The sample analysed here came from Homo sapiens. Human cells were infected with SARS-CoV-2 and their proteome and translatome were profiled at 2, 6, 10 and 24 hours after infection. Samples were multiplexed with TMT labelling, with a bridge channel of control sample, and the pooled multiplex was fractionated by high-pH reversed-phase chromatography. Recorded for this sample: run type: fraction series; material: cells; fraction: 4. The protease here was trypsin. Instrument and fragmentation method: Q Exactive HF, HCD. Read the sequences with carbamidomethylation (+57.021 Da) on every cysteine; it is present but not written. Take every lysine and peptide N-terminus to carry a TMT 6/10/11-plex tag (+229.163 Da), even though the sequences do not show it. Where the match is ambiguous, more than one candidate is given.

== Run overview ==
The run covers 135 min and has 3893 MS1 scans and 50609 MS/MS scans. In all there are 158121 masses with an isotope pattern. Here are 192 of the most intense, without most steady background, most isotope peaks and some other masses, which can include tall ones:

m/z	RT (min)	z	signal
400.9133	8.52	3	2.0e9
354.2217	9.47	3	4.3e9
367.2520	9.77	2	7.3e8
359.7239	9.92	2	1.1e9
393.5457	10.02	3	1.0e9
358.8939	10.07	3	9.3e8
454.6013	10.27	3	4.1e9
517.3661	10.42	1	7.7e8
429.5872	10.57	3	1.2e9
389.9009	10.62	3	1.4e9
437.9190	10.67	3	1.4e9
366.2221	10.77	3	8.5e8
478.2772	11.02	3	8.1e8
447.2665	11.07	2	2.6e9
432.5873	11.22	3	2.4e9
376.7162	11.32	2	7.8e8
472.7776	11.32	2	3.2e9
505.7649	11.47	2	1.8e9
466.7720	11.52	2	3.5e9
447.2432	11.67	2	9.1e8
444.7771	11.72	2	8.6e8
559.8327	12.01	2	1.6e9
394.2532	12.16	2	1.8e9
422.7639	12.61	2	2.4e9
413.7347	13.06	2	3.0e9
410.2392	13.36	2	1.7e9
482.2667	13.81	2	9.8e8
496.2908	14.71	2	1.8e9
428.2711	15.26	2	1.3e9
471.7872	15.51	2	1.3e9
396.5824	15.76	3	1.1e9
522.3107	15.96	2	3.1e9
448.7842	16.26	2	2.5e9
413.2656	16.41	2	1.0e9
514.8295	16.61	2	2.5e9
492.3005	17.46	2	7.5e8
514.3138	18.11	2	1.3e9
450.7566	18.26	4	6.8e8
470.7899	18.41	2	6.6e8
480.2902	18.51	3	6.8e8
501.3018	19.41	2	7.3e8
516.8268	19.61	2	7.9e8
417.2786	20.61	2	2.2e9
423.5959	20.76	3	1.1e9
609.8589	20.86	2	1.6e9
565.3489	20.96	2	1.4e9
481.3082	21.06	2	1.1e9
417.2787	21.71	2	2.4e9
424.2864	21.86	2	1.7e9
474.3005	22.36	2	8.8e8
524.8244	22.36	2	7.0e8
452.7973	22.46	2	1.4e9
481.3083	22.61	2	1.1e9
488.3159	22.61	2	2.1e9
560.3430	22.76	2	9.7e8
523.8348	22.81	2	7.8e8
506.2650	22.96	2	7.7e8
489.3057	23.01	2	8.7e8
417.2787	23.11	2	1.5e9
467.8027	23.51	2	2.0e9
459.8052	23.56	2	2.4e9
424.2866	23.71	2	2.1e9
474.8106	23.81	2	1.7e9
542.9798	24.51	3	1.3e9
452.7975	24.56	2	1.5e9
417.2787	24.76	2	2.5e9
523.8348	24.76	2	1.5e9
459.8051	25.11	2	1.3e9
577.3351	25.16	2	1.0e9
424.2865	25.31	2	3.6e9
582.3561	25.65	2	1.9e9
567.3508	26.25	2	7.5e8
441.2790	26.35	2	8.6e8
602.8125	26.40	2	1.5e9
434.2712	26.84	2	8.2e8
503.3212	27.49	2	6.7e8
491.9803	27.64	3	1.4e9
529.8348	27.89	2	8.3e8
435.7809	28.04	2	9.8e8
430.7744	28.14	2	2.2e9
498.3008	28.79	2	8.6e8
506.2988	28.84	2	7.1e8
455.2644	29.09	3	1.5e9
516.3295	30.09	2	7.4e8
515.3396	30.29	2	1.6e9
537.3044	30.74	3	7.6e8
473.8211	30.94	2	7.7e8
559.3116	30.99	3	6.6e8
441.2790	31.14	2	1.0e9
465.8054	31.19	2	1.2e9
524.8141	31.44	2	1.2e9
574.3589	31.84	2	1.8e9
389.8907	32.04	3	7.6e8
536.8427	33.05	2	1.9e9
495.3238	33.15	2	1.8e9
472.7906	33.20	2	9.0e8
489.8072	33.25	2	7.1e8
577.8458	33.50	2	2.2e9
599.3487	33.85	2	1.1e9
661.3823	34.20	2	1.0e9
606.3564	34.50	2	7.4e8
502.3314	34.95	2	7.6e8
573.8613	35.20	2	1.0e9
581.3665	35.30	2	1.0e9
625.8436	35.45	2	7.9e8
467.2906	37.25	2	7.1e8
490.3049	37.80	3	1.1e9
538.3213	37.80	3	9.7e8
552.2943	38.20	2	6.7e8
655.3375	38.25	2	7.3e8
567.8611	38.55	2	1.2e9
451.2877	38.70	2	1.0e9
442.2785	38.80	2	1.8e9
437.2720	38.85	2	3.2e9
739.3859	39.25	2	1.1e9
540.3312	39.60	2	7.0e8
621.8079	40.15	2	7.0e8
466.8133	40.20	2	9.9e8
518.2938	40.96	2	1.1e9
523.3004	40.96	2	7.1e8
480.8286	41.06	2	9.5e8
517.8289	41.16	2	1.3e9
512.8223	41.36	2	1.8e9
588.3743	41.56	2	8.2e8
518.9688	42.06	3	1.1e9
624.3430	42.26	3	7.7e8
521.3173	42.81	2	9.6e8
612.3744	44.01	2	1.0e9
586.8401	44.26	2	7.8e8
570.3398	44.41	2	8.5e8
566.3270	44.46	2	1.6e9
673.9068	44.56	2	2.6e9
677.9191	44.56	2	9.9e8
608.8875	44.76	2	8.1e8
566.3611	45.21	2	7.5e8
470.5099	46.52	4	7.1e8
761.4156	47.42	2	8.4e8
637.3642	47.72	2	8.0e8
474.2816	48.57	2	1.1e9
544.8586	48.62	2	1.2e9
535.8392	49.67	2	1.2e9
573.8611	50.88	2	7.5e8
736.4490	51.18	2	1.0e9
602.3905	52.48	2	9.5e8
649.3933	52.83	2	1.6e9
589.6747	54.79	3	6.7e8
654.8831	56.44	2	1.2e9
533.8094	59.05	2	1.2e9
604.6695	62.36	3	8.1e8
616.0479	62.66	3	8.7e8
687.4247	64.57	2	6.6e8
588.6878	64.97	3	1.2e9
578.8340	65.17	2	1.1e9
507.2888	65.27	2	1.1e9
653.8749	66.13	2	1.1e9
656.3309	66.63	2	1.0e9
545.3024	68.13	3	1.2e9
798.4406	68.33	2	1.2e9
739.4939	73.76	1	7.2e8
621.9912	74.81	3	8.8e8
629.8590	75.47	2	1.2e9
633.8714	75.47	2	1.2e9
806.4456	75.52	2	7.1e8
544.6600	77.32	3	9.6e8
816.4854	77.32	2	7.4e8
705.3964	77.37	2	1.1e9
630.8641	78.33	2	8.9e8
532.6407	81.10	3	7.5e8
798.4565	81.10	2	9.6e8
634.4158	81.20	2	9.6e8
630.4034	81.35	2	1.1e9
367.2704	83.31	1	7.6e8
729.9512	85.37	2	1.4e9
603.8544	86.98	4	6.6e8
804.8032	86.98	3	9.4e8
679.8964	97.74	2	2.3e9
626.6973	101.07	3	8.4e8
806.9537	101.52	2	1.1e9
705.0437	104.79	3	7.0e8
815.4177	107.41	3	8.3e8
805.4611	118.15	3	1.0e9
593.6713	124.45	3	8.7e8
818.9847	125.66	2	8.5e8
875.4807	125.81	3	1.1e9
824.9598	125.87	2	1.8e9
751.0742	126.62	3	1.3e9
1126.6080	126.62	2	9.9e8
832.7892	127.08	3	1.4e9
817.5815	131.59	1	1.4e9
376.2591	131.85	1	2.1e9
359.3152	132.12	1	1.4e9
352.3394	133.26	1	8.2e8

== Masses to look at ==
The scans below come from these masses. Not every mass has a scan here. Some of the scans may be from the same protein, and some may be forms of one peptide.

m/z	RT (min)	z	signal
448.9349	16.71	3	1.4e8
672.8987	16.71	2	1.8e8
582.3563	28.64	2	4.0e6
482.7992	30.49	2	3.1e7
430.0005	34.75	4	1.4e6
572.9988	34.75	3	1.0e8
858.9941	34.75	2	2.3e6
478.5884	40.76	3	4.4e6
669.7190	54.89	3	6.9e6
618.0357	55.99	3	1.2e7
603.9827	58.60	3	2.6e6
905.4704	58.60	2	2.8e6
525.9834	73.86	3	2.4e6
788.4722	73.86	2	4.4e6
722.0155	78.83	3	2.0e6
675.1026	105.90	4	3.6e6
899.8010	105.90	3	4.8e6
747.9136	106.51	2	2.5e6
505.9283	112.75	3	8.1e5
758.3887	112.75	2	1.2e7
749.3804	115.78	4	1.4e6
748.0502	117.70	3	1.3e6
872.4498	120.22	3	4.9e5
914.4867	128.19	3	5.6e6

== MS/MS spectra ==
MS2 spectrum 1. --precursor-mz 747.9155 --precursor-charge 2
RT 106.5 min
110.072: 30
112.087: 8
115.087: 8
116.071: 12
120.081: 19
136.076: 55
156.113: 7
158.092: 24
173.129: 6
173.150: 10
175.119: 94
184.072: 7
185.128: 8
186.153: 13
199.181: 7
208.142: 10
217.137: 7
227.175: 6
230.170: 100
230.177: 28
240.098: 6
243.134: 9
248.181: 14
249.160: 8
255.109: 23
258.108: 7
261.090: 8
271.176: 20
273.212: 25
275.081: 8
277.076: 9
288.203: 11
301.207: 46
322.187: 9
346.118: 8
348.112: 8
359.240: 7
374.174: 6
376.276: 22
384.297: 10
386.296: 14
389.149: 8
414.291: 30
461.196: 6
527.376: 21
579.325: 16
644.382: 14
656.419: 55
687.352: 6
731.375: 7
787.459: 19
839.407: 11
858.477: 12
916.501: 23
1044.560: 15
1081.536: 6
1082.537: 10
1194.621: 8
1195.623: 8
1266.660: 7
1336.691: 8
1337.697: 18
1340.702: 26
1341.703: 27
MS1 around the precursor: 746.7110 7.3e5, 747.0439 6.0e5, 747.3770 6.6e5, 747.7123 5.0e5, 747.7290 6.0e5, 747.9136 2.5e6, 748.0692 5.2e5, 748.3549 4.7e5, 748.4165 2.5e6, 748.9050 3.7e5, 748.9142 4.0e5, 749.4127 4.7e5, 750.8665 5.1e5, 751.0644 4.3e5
Potential peptides: {"AILEMEQYIR": "99%"}
Assigned peaks: [(112.087, "Imm-R-17"), (136.076, "Imm-Y"), (158.092, "y1-17"), (175.119, "y1"), (199.181, "internal IL-28"), (227.175, "internal IL"), (230.170, "intact tag"), (240.098, "internal EQ-18"), (243.134, "internal LE"), (258.108, "internal EQ"), (261.090, "internal EM"), (271.176, "y2-17"), (273.212, "a1"), (288.203, "y2"), (301.207, "b1"), (374.174, "internal LEM"), (386.296, "a2"), (389.149, "internal MEQ"), (414.291, "b2"), (527.376, "b3"), (579.325, "y4"), (656.419, "b4"), (787.459, "b5"), (839.407, "y6"), (916.501, "b6"), (1044.560, "b7"), (1081.536, "y8"), (1194.621, "y9"), (1195.623, "y9 M+1")]

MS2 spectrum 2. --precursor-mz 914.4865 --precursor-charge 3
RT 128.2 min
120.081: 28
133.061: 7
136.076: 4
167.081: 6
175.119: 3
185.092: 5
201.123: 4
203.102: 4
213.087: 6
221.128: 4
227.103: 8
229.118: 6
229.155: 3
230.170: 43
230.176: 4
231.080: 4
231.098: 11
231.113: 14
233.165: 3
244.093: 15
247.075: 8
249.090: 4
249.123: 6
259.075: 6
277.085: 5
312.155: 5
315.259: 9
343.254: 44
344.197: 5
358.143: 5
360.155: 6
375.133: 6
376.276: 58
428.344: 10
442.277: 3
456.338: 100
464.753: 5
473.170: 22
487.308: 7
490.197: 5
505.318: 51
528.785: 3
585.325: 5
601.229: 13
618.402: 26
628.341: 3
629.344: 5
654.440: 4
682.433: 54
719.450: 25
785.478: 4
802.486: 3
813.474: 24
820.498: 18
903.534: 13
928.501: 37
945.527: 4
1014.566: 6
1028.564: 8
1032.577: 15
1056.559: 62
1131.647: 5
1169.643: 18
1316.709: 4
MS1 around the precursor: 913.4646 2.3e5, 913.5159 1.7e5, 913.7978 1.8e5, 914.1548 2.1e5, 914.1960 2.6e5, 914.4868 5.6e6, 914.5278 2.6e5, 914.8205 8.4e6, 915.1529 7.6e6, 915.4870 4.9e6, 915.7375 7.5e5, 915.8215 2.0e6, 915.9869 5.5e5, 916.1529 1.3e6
Potential peptides: {"LIPEMDQIFTEVEM[Oxidation]TTLEK": "99%"}
Assigned peaks: [(120.081, "Imm-F"), (185.092, "internal TT-18"), (201.123, "internal EV-28"), (203.102, "internal TT"), (213.087, "internal TE-18"), (221.128, "internal FT-28"), (227.103, "internal PE"), (229.118, "internal EV"), (230.170, "intact tag"), (231.080, "internal M[Oxidation]T-18"), (231.098, "internal TE"), (231.113, "internal FT-18"), (244.093, "internal DQ"), (247.075, "internal MD"), (249.090, "internal M[Oxidation]T"), (249.123, "internal FT"), (259.075, "internal EM[Oxidation]-18"), (277.085, "internal EM[Oxidation]"), (315.259, "a1"), (343.254, "b1"), (358.143, "internal PEM"), (375.133, "internal MDQ"), (376.276, "y1"), (428.344, "a2"), (456.338, "b2"), (473.170, "internal PEMD"), (487.308, "y2-18"), (505.318, "y2"), (601.229, "internal PEMDQ"), (618.402, "y3"), (654.440, "a4"), (682.433, "b4"), (719.450, "y4"), (785.478, "a5"), (802.486, "y5-18"), (813.474, "b5"), (820.498, "y5"), (903.534, "y6-64"), (928.501, "b6"), (1028.564, "a7"), (1032.577, "y7-64"), (1056.559, "b7"), (1131.647, "y8-64"), (1169.643, "b8"), (1316.709, "b9")]

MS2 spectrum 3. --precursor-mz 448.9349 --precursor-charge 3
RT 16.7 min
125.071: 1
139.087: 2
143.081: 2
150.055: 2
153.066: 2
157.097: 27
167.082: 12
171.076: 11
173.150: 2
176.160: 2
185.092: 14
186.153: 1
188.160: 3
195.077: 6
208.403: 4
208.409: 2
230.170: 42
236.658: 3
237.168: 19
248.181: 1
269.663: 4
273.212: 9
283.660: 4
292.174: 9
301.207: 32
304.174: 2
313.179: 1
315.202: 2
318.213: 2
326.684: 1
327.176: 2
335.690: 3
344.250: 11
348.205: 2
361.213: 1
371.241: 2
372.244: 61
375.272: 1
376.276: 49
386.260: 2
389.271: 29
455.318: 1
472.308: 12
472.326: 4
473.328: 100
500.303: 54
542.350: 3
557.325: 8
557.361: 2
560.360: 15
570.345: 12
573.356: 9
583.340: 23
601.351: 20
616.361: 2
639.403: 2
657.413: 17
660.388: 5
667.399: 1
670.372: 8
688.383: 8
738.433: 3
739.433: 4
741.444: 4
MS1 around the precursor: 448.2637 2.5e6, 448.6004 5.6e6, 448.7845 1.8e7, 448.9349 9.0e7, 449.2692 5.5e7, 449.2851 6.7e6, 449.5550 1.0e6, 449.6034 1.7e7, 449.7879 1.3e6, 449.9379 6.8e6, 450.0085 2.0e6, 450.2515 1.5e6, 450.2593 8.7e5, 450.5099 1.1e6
Potential peptides: {"AAQTSPSPK": "99%"}
Assigned peaks: [(157.097, "internal SP-28"), (167.082, "internal SP-18"), (185.092, "internal SP"), (230.170, "intact tag"), (237.168, "y2^2+"), (273.212, "a1"), (301.207, "b1"), (344.250, "a2"), (372.244, "b2"), (376.276, "y1"), (455.318, "y2-18"), (472.308, "a3"), (473.328, "y2"), (500.303, "b3"), (542.350, "y3-18"), (560.360, "y3"), (573.356, "a4"), (583.340, "b4-18"), (601.351, "b4"), (639.403, "y4-18"), (657.413, "y4"), (660.388, "a5"), (670.372, "b5-18"), (688.383, "b5")]

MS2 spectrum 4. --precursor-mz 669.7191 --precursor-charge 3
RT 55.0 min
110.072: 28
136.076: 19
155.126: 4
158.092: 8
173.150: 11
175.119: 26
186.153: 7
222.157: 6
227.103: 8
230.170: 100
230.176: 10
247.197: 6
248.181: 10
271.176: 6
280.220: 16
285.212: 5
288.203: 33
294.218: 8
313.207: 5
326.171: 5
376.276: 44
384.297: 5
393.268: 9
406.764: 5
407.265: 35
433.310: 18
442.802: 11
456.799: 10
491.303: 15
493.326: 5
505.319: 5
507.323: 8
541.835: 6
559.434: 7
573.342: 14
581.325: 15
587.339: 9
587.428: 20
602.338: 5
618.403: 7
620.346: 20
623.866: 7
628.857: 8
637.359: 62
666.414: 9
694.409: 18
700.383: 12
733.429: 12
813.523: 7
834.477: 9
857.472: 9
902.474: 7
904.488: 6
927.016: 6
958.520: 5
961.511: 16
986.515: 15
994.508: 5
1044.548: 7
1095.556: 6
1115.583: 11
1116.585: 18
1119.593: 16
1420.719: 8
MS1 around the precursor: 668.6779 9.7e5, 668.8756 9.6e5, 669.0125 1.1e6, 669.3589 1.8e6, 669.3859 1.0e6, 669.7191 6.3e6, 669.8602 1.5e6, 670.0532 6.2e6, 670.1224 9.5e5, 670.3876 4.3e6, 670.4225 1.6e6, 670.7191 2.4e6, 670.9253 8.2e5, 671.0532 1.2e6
Potential peptides: {"KPEVTCTLEDK": "99%"}
Assigned peaks: [(230.170, "intact tag"), (294.218, "b1^2+"), (326.171, "internal PEV"), (376.276, "y1"), (407.265, "b3^2+"), (456.799, "b4^2+"), (491.303, "y2"), (507.323, "b5^2+"), (559.434, "a1"), (587.339, "b6^2+"), (587.428, "b1"), (602.338, "y3-18"), (620.346, "y3"), (628.857, "b7-18^2+"), (694.409, "b8^2+"), (733.429, "y4"), (813.523, "b3"), (834.477, "y5"), (994.508, "y6"), (1095.556, "y7"), (1420.719, "y10")]

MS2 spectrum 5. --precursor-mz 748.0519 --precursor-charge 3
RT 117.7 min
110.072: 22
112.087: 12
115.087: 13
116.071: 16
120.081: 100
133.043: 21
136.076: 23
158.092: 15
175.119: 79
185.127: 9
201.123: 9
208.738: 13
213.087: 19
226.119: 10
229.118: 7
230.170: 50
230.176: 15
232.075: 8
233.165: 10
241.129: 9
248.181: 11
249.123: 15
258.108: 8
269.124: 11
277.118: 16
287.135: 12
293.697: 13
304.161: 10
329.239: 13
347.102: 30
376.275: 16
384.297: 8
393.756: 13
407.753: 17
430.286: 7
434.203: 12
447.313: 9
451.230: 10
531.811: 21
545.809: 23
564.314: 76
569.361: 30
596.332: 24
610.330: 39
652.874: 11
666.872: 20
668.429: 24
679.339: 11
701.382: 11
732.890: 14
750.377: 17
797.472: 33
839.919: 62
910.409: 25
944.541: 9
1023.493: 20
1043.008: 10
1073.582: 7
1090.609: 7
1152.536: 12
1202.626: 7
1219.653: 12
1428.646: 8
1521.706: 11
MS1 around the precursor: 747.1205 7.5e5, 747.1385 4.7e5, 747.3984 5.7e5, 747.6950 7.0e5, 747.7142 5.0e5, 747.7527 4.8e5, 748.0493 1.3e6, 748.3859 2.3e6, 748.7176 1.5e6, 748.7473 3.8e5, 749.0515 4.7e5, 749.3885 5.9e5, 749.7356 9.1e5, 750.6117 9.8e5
Potential peptides: {"VTRVEFEELCADLFER": "99%"}
Assigned peaks: [(112.087, "Imm-R-17"), (120.081, "Imm-F"), (133.043, "Imm-C(cam)"), (158.092, "y1-17"), (175.119, "y1"), (201.123, "internal VE-28"), (226.119, "y3^2+"), (229.118, "internal VE"), (230.170, "intact tag"), (232.075, "internal CA"), (249.123, "internal EF-28"), (277.118, "internal EF"), (287.135, "y2-17"), (293.697, "b3^2+"), (304.161, "y2"), (329.239, "b1"), (347.102, "internal CAD"), (407.753, "b5^2+"), (430.286, "b2"), (434.203, "y3-17"), (451.230, "y3"), (545.809, "b7^2+"), (564.314, "y4"), (569.361, "b3-17"), (610.330, "b8^2+"), (666.872, "b9^2+"), (668.429, "b4-17"), (679.339, "y5"), (750.377, "y6"), (797.472, "b5-17"), (839.919, "b12^2+"), (910.409, "y7"), (944.541, "b6-17"), (1023.493, "y8"), (1073.582, "b7-17"), (1090.609, "b7"), (1152.536, "y9"), (1202.626, "b8-17"), (1219.653, "b8"), (1428.646, "y11")]

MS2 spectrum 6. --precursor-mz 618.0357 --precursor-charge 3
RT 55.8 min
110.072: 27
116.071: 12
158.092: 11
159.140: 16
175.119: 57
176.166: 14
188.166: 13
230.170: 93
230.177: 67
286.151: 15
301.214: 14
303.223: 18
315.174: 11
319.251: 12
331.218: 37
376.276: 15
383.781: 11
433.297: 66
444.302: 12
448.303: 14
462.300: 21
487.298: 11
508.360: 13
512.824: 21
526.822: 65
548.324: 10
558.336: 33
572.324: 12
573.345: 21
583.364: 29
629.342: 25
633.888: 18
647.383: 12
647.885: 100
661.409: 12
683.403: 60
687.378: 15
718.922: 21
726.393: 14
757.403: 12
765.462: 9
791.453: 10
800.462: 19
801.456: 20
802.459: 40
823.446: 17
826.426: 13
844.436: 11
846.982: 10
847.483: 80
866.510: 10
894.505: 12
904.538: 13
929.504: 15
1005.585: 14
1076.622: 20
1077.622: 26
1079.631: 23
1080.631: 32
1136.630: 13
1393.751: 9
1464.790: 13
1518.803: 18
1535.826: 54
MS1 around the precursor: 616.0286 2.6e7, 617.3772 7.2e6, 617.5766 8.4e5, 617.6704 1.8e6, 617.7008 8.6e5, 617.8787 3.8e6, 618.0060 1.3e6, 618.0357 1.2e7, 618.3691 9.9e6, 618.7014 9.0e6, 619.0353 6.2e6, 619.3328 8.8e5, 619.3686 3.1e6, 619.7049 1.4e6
Potential peptides: none found

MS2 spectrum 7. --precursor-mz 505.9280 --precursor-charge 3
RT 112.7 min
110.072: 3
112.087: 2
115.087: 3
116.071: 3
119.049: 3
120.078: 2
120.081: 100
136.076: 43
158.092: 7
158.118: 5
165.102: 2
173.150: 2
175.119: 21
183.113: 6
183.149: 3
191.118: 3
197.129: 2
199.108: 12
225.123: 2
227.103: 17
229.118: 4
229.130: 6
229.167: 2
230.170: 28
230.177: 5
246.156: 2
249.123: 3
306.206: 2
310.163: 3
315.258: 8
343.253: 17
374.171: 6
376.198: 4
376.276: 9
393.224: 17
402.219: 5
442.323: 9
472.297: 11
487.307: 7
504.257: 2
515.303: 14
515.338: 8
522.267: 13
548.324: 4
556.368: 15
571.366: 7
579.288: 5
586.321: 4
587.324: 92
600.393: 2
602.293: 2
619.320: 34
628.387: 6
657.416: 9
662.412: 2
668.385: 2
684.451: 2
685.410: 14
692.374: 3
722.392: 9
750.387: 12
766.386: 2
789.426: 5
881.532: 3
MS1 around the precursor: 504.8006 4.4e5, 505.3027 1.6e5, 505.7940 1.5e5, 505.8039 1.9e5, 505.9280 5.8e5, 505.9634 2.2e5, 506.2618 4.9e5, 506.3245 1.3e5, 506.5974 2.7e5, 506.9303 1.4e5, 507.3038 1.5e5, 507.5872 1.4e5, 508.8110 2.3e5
Potential peptides: {"IEDYFPEFAR": "99%"}
Assigned peaks: [(112.087, "Imm-R-17"), (120.081, "Imm-F"), (136.076, "Imm-Y"), (158.092, "y1-17"), (175.119, "y1"), (199.108, "internal PE-28"), (227.103, "internal PE"), (229.130, "y2-17"), (230.170, "intact tag"), (246.156, "y2"), (310.163, "y5^2+"), (315.258, "a1"), (343.253, "b1"), (374.171, "internal FPE"), (376.198, "y3-17"), (393.224, "y3"), (472.297, "b2"), (504.257, "y4-18"), (522.267, "y4"), (587.324, "b3"), (602.293, "y5-17"), (619.320, "y5"), (722.392, "a4"), (750.387, "b4"), (766.386, "y6")]

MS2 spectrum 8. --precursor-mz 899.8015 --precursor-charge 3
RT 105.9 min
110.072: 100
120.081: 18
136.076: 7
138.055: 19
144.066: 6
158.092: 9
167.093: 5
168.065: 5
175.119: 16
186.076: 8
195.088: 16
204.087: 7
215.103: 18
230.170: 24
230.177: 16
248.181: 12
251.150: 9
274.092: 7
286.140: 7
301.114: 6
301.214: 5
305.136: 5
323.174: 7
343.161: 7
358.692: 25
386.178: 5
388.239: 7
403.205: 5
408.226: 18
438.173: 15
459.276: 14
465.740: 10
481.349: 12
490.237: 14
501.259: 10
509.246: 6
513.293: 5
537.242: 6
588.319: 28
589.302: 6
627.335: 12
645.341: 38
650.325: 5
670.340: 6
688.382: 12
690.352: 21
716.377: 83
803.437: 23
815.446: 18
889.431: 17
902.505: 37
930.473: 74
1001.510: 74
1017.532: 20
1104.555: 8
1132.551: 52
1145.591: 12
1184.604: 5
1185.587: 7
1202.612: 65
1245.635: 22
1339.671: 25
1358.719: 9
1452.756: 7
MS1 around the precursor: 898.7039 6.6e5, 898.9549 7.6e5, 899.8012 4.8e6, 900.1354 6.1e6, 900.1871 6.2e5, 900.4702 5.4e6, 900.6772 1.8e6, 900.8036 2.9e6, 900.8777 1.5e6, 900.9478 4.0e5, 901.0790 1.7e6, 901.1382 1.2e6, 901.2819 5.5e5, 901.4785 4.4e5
Potential peptides: {"GTAEGAVDAMLLHGQDVITVSNGGR": "99%"}
Assigned peaks: [(110.072, "Imm-H"), (158.092, "y1-17"), (167.093, "internal HG-28"), (175.119, "y1"), (195.088, "internal HG"), (215.103, "internal VD"), (230.170, "intact tag"), (251.150, "internal LH"), (286.140, "internal AVD"), (301.114, "internal GQD"), (343.161, "internal QDV"), (386.178, "y4-17"), (388.239, "b2"), (403.205, "y4"), (438.173, "internal HGQD"), (459.276, "b3"), (490.237, "y5"), (588.319, "b4"), (589.302, "y6"), (627.335, "b5-18"), (645.341, "b5"), (670.340, "y13^2+"), (688.382, "a6"), (690.352, "y7"), (716.377, "b6"), (803.437, "y8"), (815.446, "b7"), (902.505, "y9"), (930.473, "b8"), (1001.510, "b9"), (1017.532, "y10"), (1104.555, "a10"), (1132.551, "b10"), (1145.591, "y11"), (1184.604, "y12-18"), (1185.587, "y12-17"), (1202.612, "y12"), (1245.635, "b11"), (1339.671, "y13"), (1358.719, "b12"), (1452.756, "y14")]

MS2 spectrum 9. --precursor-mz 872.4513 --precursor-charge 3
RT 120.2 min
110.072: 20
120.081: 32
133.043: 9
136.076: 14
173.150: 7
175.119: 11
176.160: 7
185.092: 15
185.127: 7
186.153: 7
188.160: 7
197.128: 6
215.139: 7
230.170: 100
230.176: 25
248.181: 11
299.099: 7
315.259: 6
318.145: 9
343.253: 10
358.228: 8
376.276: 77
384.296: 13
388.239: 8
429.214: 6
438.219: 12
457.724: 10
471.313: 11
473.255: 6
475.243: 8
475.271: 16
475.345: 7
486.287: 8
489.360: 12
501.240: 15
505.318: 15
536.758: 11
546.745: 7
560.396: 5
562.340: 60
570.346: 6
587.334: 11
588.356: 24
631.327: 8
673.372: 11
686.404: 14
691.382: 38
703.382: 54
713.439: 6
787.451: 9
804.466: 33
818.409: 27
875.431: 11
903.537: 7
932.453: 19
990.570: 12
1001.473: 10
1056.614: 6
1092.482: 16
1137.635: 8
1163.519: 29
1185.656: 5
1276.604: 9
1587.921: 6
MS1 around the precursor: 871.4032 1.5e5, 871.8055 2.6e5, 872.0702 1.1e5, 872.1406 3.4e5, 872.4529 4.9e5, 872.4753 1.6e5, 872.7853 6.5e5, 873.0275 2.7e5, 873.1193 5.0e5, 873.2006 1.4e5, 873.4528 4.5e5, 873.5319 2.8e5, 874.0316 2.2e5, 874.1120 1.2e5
Potential peptides: {"SASLDN[Deamidated]GGCALTTFSVLEGEK": "99%"}
Assigned peaks: [(120.081, "Imm-F"), (133.043, "Imm-C(cam)"), (185.127, "internal AL"), (197.128, "internal LT-18"), (215.139, "internal LT"), (230.170, "intact tag"), (376.276, "y1"), (388.239, "b2"), (475.271, "b3"), (505.318, "y2"), (562.340, "y3"), (570.346, "b4-18"), (588.356, "b4"), (673.372, "y4-18"), (691.382, "y4"), (703.382, "b5"), (804.466, "y5"), (818.409, "b6"), (875.431, "b7"), (903.537, "y6"), (932.453, "b8"), (990.570, "y7"), (1092.482, "b9"), (1137.635, "y8"), (1163.519, "b10"), (1276.604, "b11")]

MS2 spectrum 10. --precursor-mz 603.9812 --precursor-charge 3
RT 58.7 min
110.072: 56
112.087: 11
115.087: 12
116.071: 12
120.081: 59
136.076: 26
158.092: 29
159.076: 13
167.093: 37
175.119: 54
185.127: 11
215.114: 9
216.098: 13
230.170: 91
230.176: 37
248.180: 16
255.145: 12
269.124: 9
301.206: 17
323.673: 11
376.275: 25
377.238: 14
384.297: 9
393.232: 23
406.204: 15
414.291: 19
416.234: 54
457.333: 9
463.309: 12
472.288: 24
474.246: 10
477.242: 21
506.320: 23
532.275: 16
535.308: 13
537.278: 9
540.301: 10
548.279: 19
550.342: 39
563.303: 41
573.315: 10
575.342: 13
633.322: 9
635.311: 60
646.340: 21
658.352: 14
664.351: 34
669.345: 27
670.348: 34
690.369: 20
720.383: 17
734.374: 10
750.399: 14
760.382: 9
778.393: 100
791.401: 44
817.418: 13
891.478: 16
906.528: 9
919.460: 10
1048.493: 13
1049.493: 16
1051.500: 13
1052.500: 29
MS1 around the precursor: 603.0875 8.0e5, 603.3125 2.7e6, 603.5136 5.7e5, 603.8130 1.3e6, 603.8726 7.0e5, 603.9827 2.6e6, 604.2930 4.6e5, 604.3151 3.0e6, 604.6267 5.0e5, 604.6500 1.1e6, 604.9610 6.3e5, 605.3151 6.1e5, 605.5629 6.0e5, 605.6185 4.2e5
Potential peptides: {"GEFTNLQGVSAASSGR": "99%"}
Assigned peaks: [(112.087, "Imm-R-17"), (120.081, "Imm-F"), (158.092, "y1-17"), (159.076, "internal SA"), (175.119, "y1"), (215.114, "y2-17"), (216.098, "internal TN"), (230.170, "intact tag"), (406.204, "y4"), (416.234, "b2"), (477.242, "y5"), (535.308, "a3"), (548.279, "y6"), (563.303, "b3"), (635.311, "y7"), (646.340, "b4-18"), (664.351, "b4"), (734.374, "y8"), (750.399, "a5"), (760.382, "b5-18"), (778.393, "b5"), (791.401, "y9"), (891.478, "b6"), (919.460, "y10")]

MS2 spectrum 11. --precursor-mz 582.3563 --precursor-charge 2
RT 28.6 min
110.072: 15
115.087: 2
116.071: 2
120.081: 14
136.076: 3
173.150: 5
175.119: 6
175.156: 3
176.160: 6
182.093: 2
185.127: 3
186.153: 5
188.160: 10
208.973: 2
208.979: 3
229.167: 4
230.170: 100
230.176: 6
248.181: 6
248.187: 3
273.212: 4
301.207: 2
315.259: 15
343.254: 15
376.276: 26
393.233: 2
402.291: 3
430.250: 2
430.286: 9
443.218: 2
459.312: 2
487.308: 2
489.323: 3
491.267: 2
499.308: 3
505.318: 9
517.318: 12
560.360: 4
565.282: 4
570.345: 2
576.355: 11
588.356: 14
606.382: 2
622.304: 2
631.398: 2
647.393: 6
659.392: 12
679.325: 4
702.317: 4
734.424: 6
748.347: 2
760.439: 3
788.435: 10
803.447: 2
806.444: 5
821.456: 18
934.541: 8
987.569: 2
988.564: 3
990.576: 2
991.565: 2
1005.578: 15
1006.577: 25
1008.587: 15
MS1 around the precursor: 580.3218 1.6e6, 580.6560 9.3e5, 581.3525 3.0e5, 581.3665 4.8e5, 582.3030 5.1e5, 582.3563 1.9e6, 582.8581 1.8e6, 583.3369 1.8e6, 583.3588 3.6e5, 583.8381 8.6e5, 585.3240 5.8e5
Potential peptides: {"LSSAAEK": "99%"}
Assigned peaks: [(230.170, "intact tag"), (315.259, "a1"), (343.254, "b1"), (376.276, "y1"), (402.291, "a2"), (430.286, "b2"), (487.308, "y2-18"), (489.323, "a3"), (499.308, "b3-18"), (505.318, "y2"), (517.318, "b3"), (560.360, "a4"), (570.345, "b4-18"), (576.355, "y3"), (588.356, "b4"), (631.398, "a5"), (647.393, "y4"), (659.392, "b5"), (734.424, "y5"), (760.439, "a6"), (788.435, "b6"), (803.447, "y6-18"), (821.456, "y6")]

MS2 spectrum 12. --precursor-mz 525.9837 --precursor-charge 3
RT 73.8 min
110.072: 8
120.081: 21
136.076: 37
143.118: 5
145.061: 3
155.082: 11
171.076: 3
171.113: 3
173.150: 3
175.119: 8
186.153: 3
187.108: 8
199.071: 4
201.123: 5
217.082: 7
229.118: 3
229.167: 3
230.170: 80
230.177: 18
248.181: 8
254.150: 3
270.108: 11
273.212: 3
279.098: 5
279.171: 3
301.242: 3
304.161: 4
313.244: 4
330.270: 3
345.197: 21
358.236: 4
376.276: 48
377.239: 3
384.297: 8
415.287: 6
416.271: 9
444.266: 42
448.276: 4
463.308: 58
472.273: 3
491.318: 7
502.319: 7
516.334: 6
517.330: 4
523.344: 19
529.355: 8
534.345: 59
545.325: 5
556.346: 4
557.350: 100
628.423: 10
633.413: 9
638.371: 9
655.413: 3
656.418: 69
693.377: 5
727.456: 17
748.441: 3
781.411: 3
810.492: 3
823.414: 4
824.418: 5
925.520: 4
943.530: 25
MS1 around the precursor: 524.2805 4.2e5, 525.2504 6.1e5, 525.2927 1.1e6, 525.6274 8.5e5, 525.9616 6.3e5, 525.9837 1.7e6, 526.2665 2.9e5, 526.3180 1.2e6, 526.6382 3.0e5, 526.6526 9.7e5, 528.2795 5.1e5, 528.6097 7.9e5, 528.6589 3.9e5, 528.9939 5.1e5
Potential peptides: {"DVLVATDVASK": "99%"}
Assigned peaks: [(143.118, "internal VA-28"), (171.113, "internal VA"), (199.071, "internal TD-18"), (217.082, "internal TD"), (230.170, "intact tag"), (345.197, "b1"), (376.276, "y1"), (416.271, "a2"), (444.266, "b2"), (463.308, "y2"), (516.334, "y3-18"), (529.355, "a3"), (534.345, "y3"), (557.350, "b3"), (628.423, "a4"), (633.413, "y4"), (656.418, "b4"), (727.456, "b5"), (748.441, "y5"), (810.492, "b6-18"), (925.520, "b7-18"), (943.530, "b7")]

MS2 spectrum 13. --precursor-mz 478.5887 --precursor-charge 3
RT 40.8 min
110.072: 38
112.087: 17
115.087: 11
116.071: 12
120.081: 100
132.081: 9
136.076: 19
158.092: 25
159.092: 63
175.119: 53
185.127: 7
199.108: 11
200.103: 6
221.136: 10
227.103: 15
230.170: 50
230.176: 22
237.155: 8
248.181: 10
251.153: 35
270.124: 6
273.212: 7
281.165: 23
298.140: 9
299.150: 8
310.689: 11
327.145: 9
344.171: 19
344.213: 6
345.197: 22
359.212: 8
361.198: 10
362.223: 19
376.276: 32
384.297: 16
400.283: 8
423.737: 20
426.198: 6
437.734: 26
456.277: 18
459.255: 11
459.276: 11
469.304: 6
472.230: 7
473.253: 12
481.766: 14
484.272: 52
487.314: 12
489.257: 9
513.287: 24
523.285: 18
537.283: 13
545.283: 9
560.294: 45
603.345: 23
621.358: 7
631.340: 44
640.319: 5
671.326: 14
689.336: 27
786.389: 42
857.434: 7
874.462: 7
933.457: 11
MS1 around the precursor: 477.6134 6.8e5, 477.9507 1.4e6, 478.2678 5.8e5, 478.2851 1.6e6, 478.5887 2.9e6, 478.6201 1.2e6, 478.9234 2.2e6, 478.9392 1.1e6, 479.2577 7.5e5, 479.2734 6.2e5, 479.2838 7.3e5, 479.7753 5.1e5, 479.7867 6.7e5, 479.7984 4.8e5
Potential peptides: {"DRFPEAQWR": "99%"}
Assigned peaks: [(112.087, "Imm-R-17"), (120.081, "Imm-F"), (158.092, "y1-17"), (159.092, "Imm-W"), (175.119, "y1"), (199.108, "internal PE-28"), (200.103, "internal AQ"), (227.103, "internal PE"), (230.170, "intact tag"), (251.153, "b2^2+"), (298.140, "internal PEA"), (344.171, "y2-17"), (345.197, "b1"), (361.198, "y2"), (426.198, "internal PEAQ"), (437.734, "b5^2+"), (472.230, "y3-17"), (473.253, "b6^2+"), (484.272, "b2-17"), (489.257, "y3"), (537.283, "b7^2+"), (545.283, "y8^2+"), (560.294, "y4"), (631.340, "b3-17"), (671.326, "y5-18"), (689.336, "y5"), (786.389, "y6"), (857.434, "b5-17"), (874.462, "b5"), (933.457, "y7")]

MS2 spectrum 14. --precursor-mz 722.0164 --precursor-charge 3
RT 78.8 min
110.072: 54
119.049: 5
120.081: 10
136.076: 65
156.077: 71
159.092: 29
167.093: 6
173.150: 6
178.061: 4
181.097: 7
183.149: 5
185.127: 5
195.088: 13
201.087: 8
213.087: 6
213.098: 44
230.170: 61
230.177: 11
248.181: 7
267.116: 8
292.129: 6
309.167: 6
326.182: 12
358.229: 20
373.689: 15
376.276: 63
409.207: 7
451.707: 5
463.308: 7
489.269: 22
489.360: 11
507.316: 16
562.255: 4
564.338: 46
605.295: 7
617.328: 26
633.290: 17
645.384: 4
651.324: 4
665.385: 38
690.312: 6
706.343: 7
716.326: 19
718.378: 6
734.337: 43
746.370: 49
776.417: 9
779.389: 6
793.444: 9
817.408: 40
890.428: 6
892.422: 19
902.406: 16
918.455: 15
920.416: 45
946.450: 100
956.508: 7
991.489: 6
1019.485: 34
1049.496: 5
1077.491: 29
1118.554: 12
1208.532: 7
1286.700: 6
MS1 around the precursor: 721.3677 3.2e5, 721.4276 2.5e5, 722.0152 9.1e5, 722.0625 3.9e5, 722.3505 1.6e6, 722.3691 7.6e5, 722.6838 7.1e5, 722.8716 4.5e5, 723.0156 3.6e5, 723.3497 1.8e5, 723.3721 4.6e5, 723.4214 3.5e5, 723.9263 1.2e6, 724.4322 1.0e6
Potential peptides: {"QMQEAEMMYQTGMK": "99%"}
Assigned peaks: [(136.076, "Imm-Y"), (201.087, "internal EA"), (230.170, "intact tag"), (292.129, "internal YQ"), (358.229, "b1"), (376.276, "y1"), (489.269, "b2"), (507.316, "y2"), (564.338, "y3"), (617.328, "b3"), (665.385, "y4"), (718.378, "a4"), (746.370, "b4"), (776.417, "y5-17"), (793.444, "y5"), (817.408, "b5"), (918.455, "a6"), (946.450, "b6"), (956.508, "y6"), (1049.496, "a7"), (1077.491, "b7"), (1208.532, "b8")]

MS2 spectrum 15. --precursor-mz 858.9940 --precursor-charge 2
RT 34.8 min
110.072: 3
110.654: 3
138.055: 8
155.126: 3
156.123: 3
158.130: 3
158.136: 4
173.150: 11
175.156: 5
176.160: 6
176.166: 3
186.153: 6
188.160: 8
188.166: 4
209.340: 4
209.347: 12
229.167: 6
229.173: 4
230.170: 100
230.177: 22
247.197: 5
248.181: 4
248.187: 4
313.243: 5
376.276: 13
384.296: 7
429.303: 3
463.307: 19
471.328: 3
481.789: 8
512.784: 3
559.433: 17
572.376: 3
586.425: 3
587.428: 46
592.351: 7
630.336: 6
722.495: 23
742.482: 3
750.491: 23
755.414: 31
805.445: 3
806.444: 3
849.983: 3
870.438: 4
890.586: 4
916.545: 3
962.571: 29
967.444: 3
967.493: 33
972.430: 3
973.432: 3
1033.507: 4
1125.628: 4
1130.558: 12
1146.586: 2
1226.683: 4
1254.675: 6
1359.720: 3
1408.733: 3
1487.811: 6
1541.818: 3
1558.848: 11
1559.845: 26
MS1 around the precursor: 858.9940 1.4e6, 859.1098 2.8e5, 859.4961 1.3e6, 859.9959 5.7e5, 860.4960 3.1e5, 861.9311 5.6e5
Potential peptides: {"KYPDYESK": "99%"}
Assigned peaks: [(230.170, "intact tag"), (376.276, "y1"), (463.307, "y2"), (481.789, "b4^2+"), (559.433, "a1"), (587.428, "b1"), (592.351, "y3"), (722.495, "a2"), (750.491, "b2"), (755.414, "y4"), (849.983, "p-18^2+"), (870.438, "y5"), (962.571, "b4"), (967.493, "y6"), (1125.628, "b5"), (1130.558, "y7"), (1226.683, "a6"), (1254.675, "b6")]

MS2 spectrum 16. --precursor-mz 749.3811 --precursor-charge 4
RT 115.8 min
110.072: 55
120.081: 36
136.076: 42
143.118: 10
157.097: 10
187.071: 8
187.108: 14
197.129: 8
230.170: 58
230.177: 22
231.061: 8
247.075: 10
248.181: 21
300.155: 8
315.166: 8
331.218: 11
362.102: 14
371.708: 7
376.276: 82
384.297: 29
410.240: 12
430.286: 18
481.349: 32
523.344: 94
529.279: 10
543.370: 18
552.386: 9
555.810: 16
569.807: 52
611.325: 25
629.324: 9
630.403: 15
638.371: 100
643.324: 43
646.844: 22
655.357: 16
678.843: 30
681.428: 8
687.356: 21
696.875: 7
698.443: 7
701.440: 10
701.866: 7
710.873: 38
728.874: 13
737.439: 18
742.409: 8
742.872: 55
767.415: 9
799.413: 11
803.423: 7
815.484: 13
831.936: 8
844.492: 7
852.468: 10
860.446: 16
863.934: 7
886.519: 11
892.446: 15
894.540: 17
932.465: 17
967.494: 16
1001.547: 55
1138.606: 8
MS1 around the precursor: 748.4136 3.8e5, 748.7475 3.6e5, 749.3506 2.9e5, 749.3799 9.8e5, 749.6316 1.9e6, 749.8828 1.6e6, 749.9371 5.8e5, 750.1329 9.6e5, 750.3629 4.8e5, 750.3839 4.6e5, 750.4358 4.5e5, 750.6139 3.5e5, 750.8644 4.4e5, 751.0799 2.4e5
Potential peptides: {"TVLSANADHM[Oxidation]AQIEGLMDDVDFK": "99%"}
Assigned peaks: [(110.072, "Imm-H"), (120.081, "Imm-F"), (187.071, "internal AD"), (230.170, "intact tag"), (231.061, "internal DD"), (247.075, "internal MD"), (300.155, "internal IEG"), (331.218, "b1"), (362.102, "internal MDD"), (376.276, "y1"), (430.286, "b2"), (523.344, "y2"), (543.370, "b3"), (569.807, "b9^2+"), (630.403, "b4"), (638.371, "y3"), (643.324, "b10^2+"), (678.843, "b11^2+"), (701.440, "b5"), (737.439, "y4"), (742.872, "b12^2+"), (799.413, "b13^2+"), (815.484, "b6"), (852.468, "y5"), (863.934, "b14^2+"), (886.519, "b7"), (892.446, "b15^2+"), (967.494, "y6"), (1001.547, "b8"), (1138.606, "b9")]

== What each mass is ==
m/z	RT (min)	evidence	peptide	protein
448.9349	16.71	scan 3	AAQTSPSPK	ATP5F1B
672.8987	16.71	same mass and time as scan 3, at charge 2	AAQTSPSPK	ATP5F1B
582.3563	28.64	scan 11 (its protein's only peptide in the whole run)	LSSAAEK	C6orf132 (rests on one peptide)
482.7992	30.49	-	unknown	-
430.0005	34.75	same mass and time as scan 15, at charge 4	KYPDYESK	HYOU1
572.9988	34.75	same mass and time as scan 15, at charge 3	KYPDYESK	HYOU1
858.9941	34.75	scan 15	KYPDYESK	HYOU1
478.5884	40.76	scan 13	DRFPEAQWR	COG8
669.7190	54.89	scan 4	KPEVTCTLEDK	TCEAL4
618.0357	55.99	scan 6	unknown	-
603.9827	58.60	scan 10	GEFTNLQGVSAASSGR	TRIM3
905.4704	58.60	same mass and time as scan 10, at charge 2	GEFTNLQGVSAASSGR	TRIM3
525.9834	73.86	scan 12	DVLVATDVASK	DDX41
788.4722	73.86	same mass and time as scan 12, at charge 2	DVLVATDVASK	DDX41
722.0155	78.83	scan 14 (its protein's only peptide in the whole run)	QMQEAEMMYQTGMK	SEL1L (rests on one peptide)
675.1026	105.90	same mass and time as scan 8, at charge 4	GTAEGAVDAMLLHGQDVITVSNGGR	EMC1
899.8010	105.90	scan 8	GTAEGAVDAMLLHGQDVITVSNGGR	EMC1
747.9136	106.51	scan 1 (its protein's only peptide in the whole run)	AILEMEQYIR	NSMCE1 (rests on one peptide)
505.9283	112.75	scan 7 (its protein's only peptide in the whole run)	IEDYFPEFAR	GNAS (rests on one peptide)
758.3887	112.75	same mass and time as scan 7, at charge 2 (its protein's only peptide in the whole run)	IEDYFPEFAR	GNAS (rests on one peptide)
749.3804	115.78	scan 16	TVLSANADHM[Oxidation]AQIEGLMDDVDFK	HYOU1
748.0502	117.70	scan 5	VTRVEFEELCADLFER	HYOU1
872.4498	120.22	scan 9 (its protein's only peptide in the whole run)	SASLDN[Deamidated]GGCALTTFSVLEGEK	SOAT1 (rests on one peptide)
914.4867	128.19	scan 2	LIPEMDQIFTEVEM[Oxidation]TTLEK	HYOU1

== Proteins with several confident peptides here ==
- Scans 2, 5, 15 and 16: 4 peptides of Hypoxia up-regulated protein 1 (HYOU1, Q9Y4L1). These scans cover residues 318-340, 343-358, 530-537 and 841-859 of its 999 residues.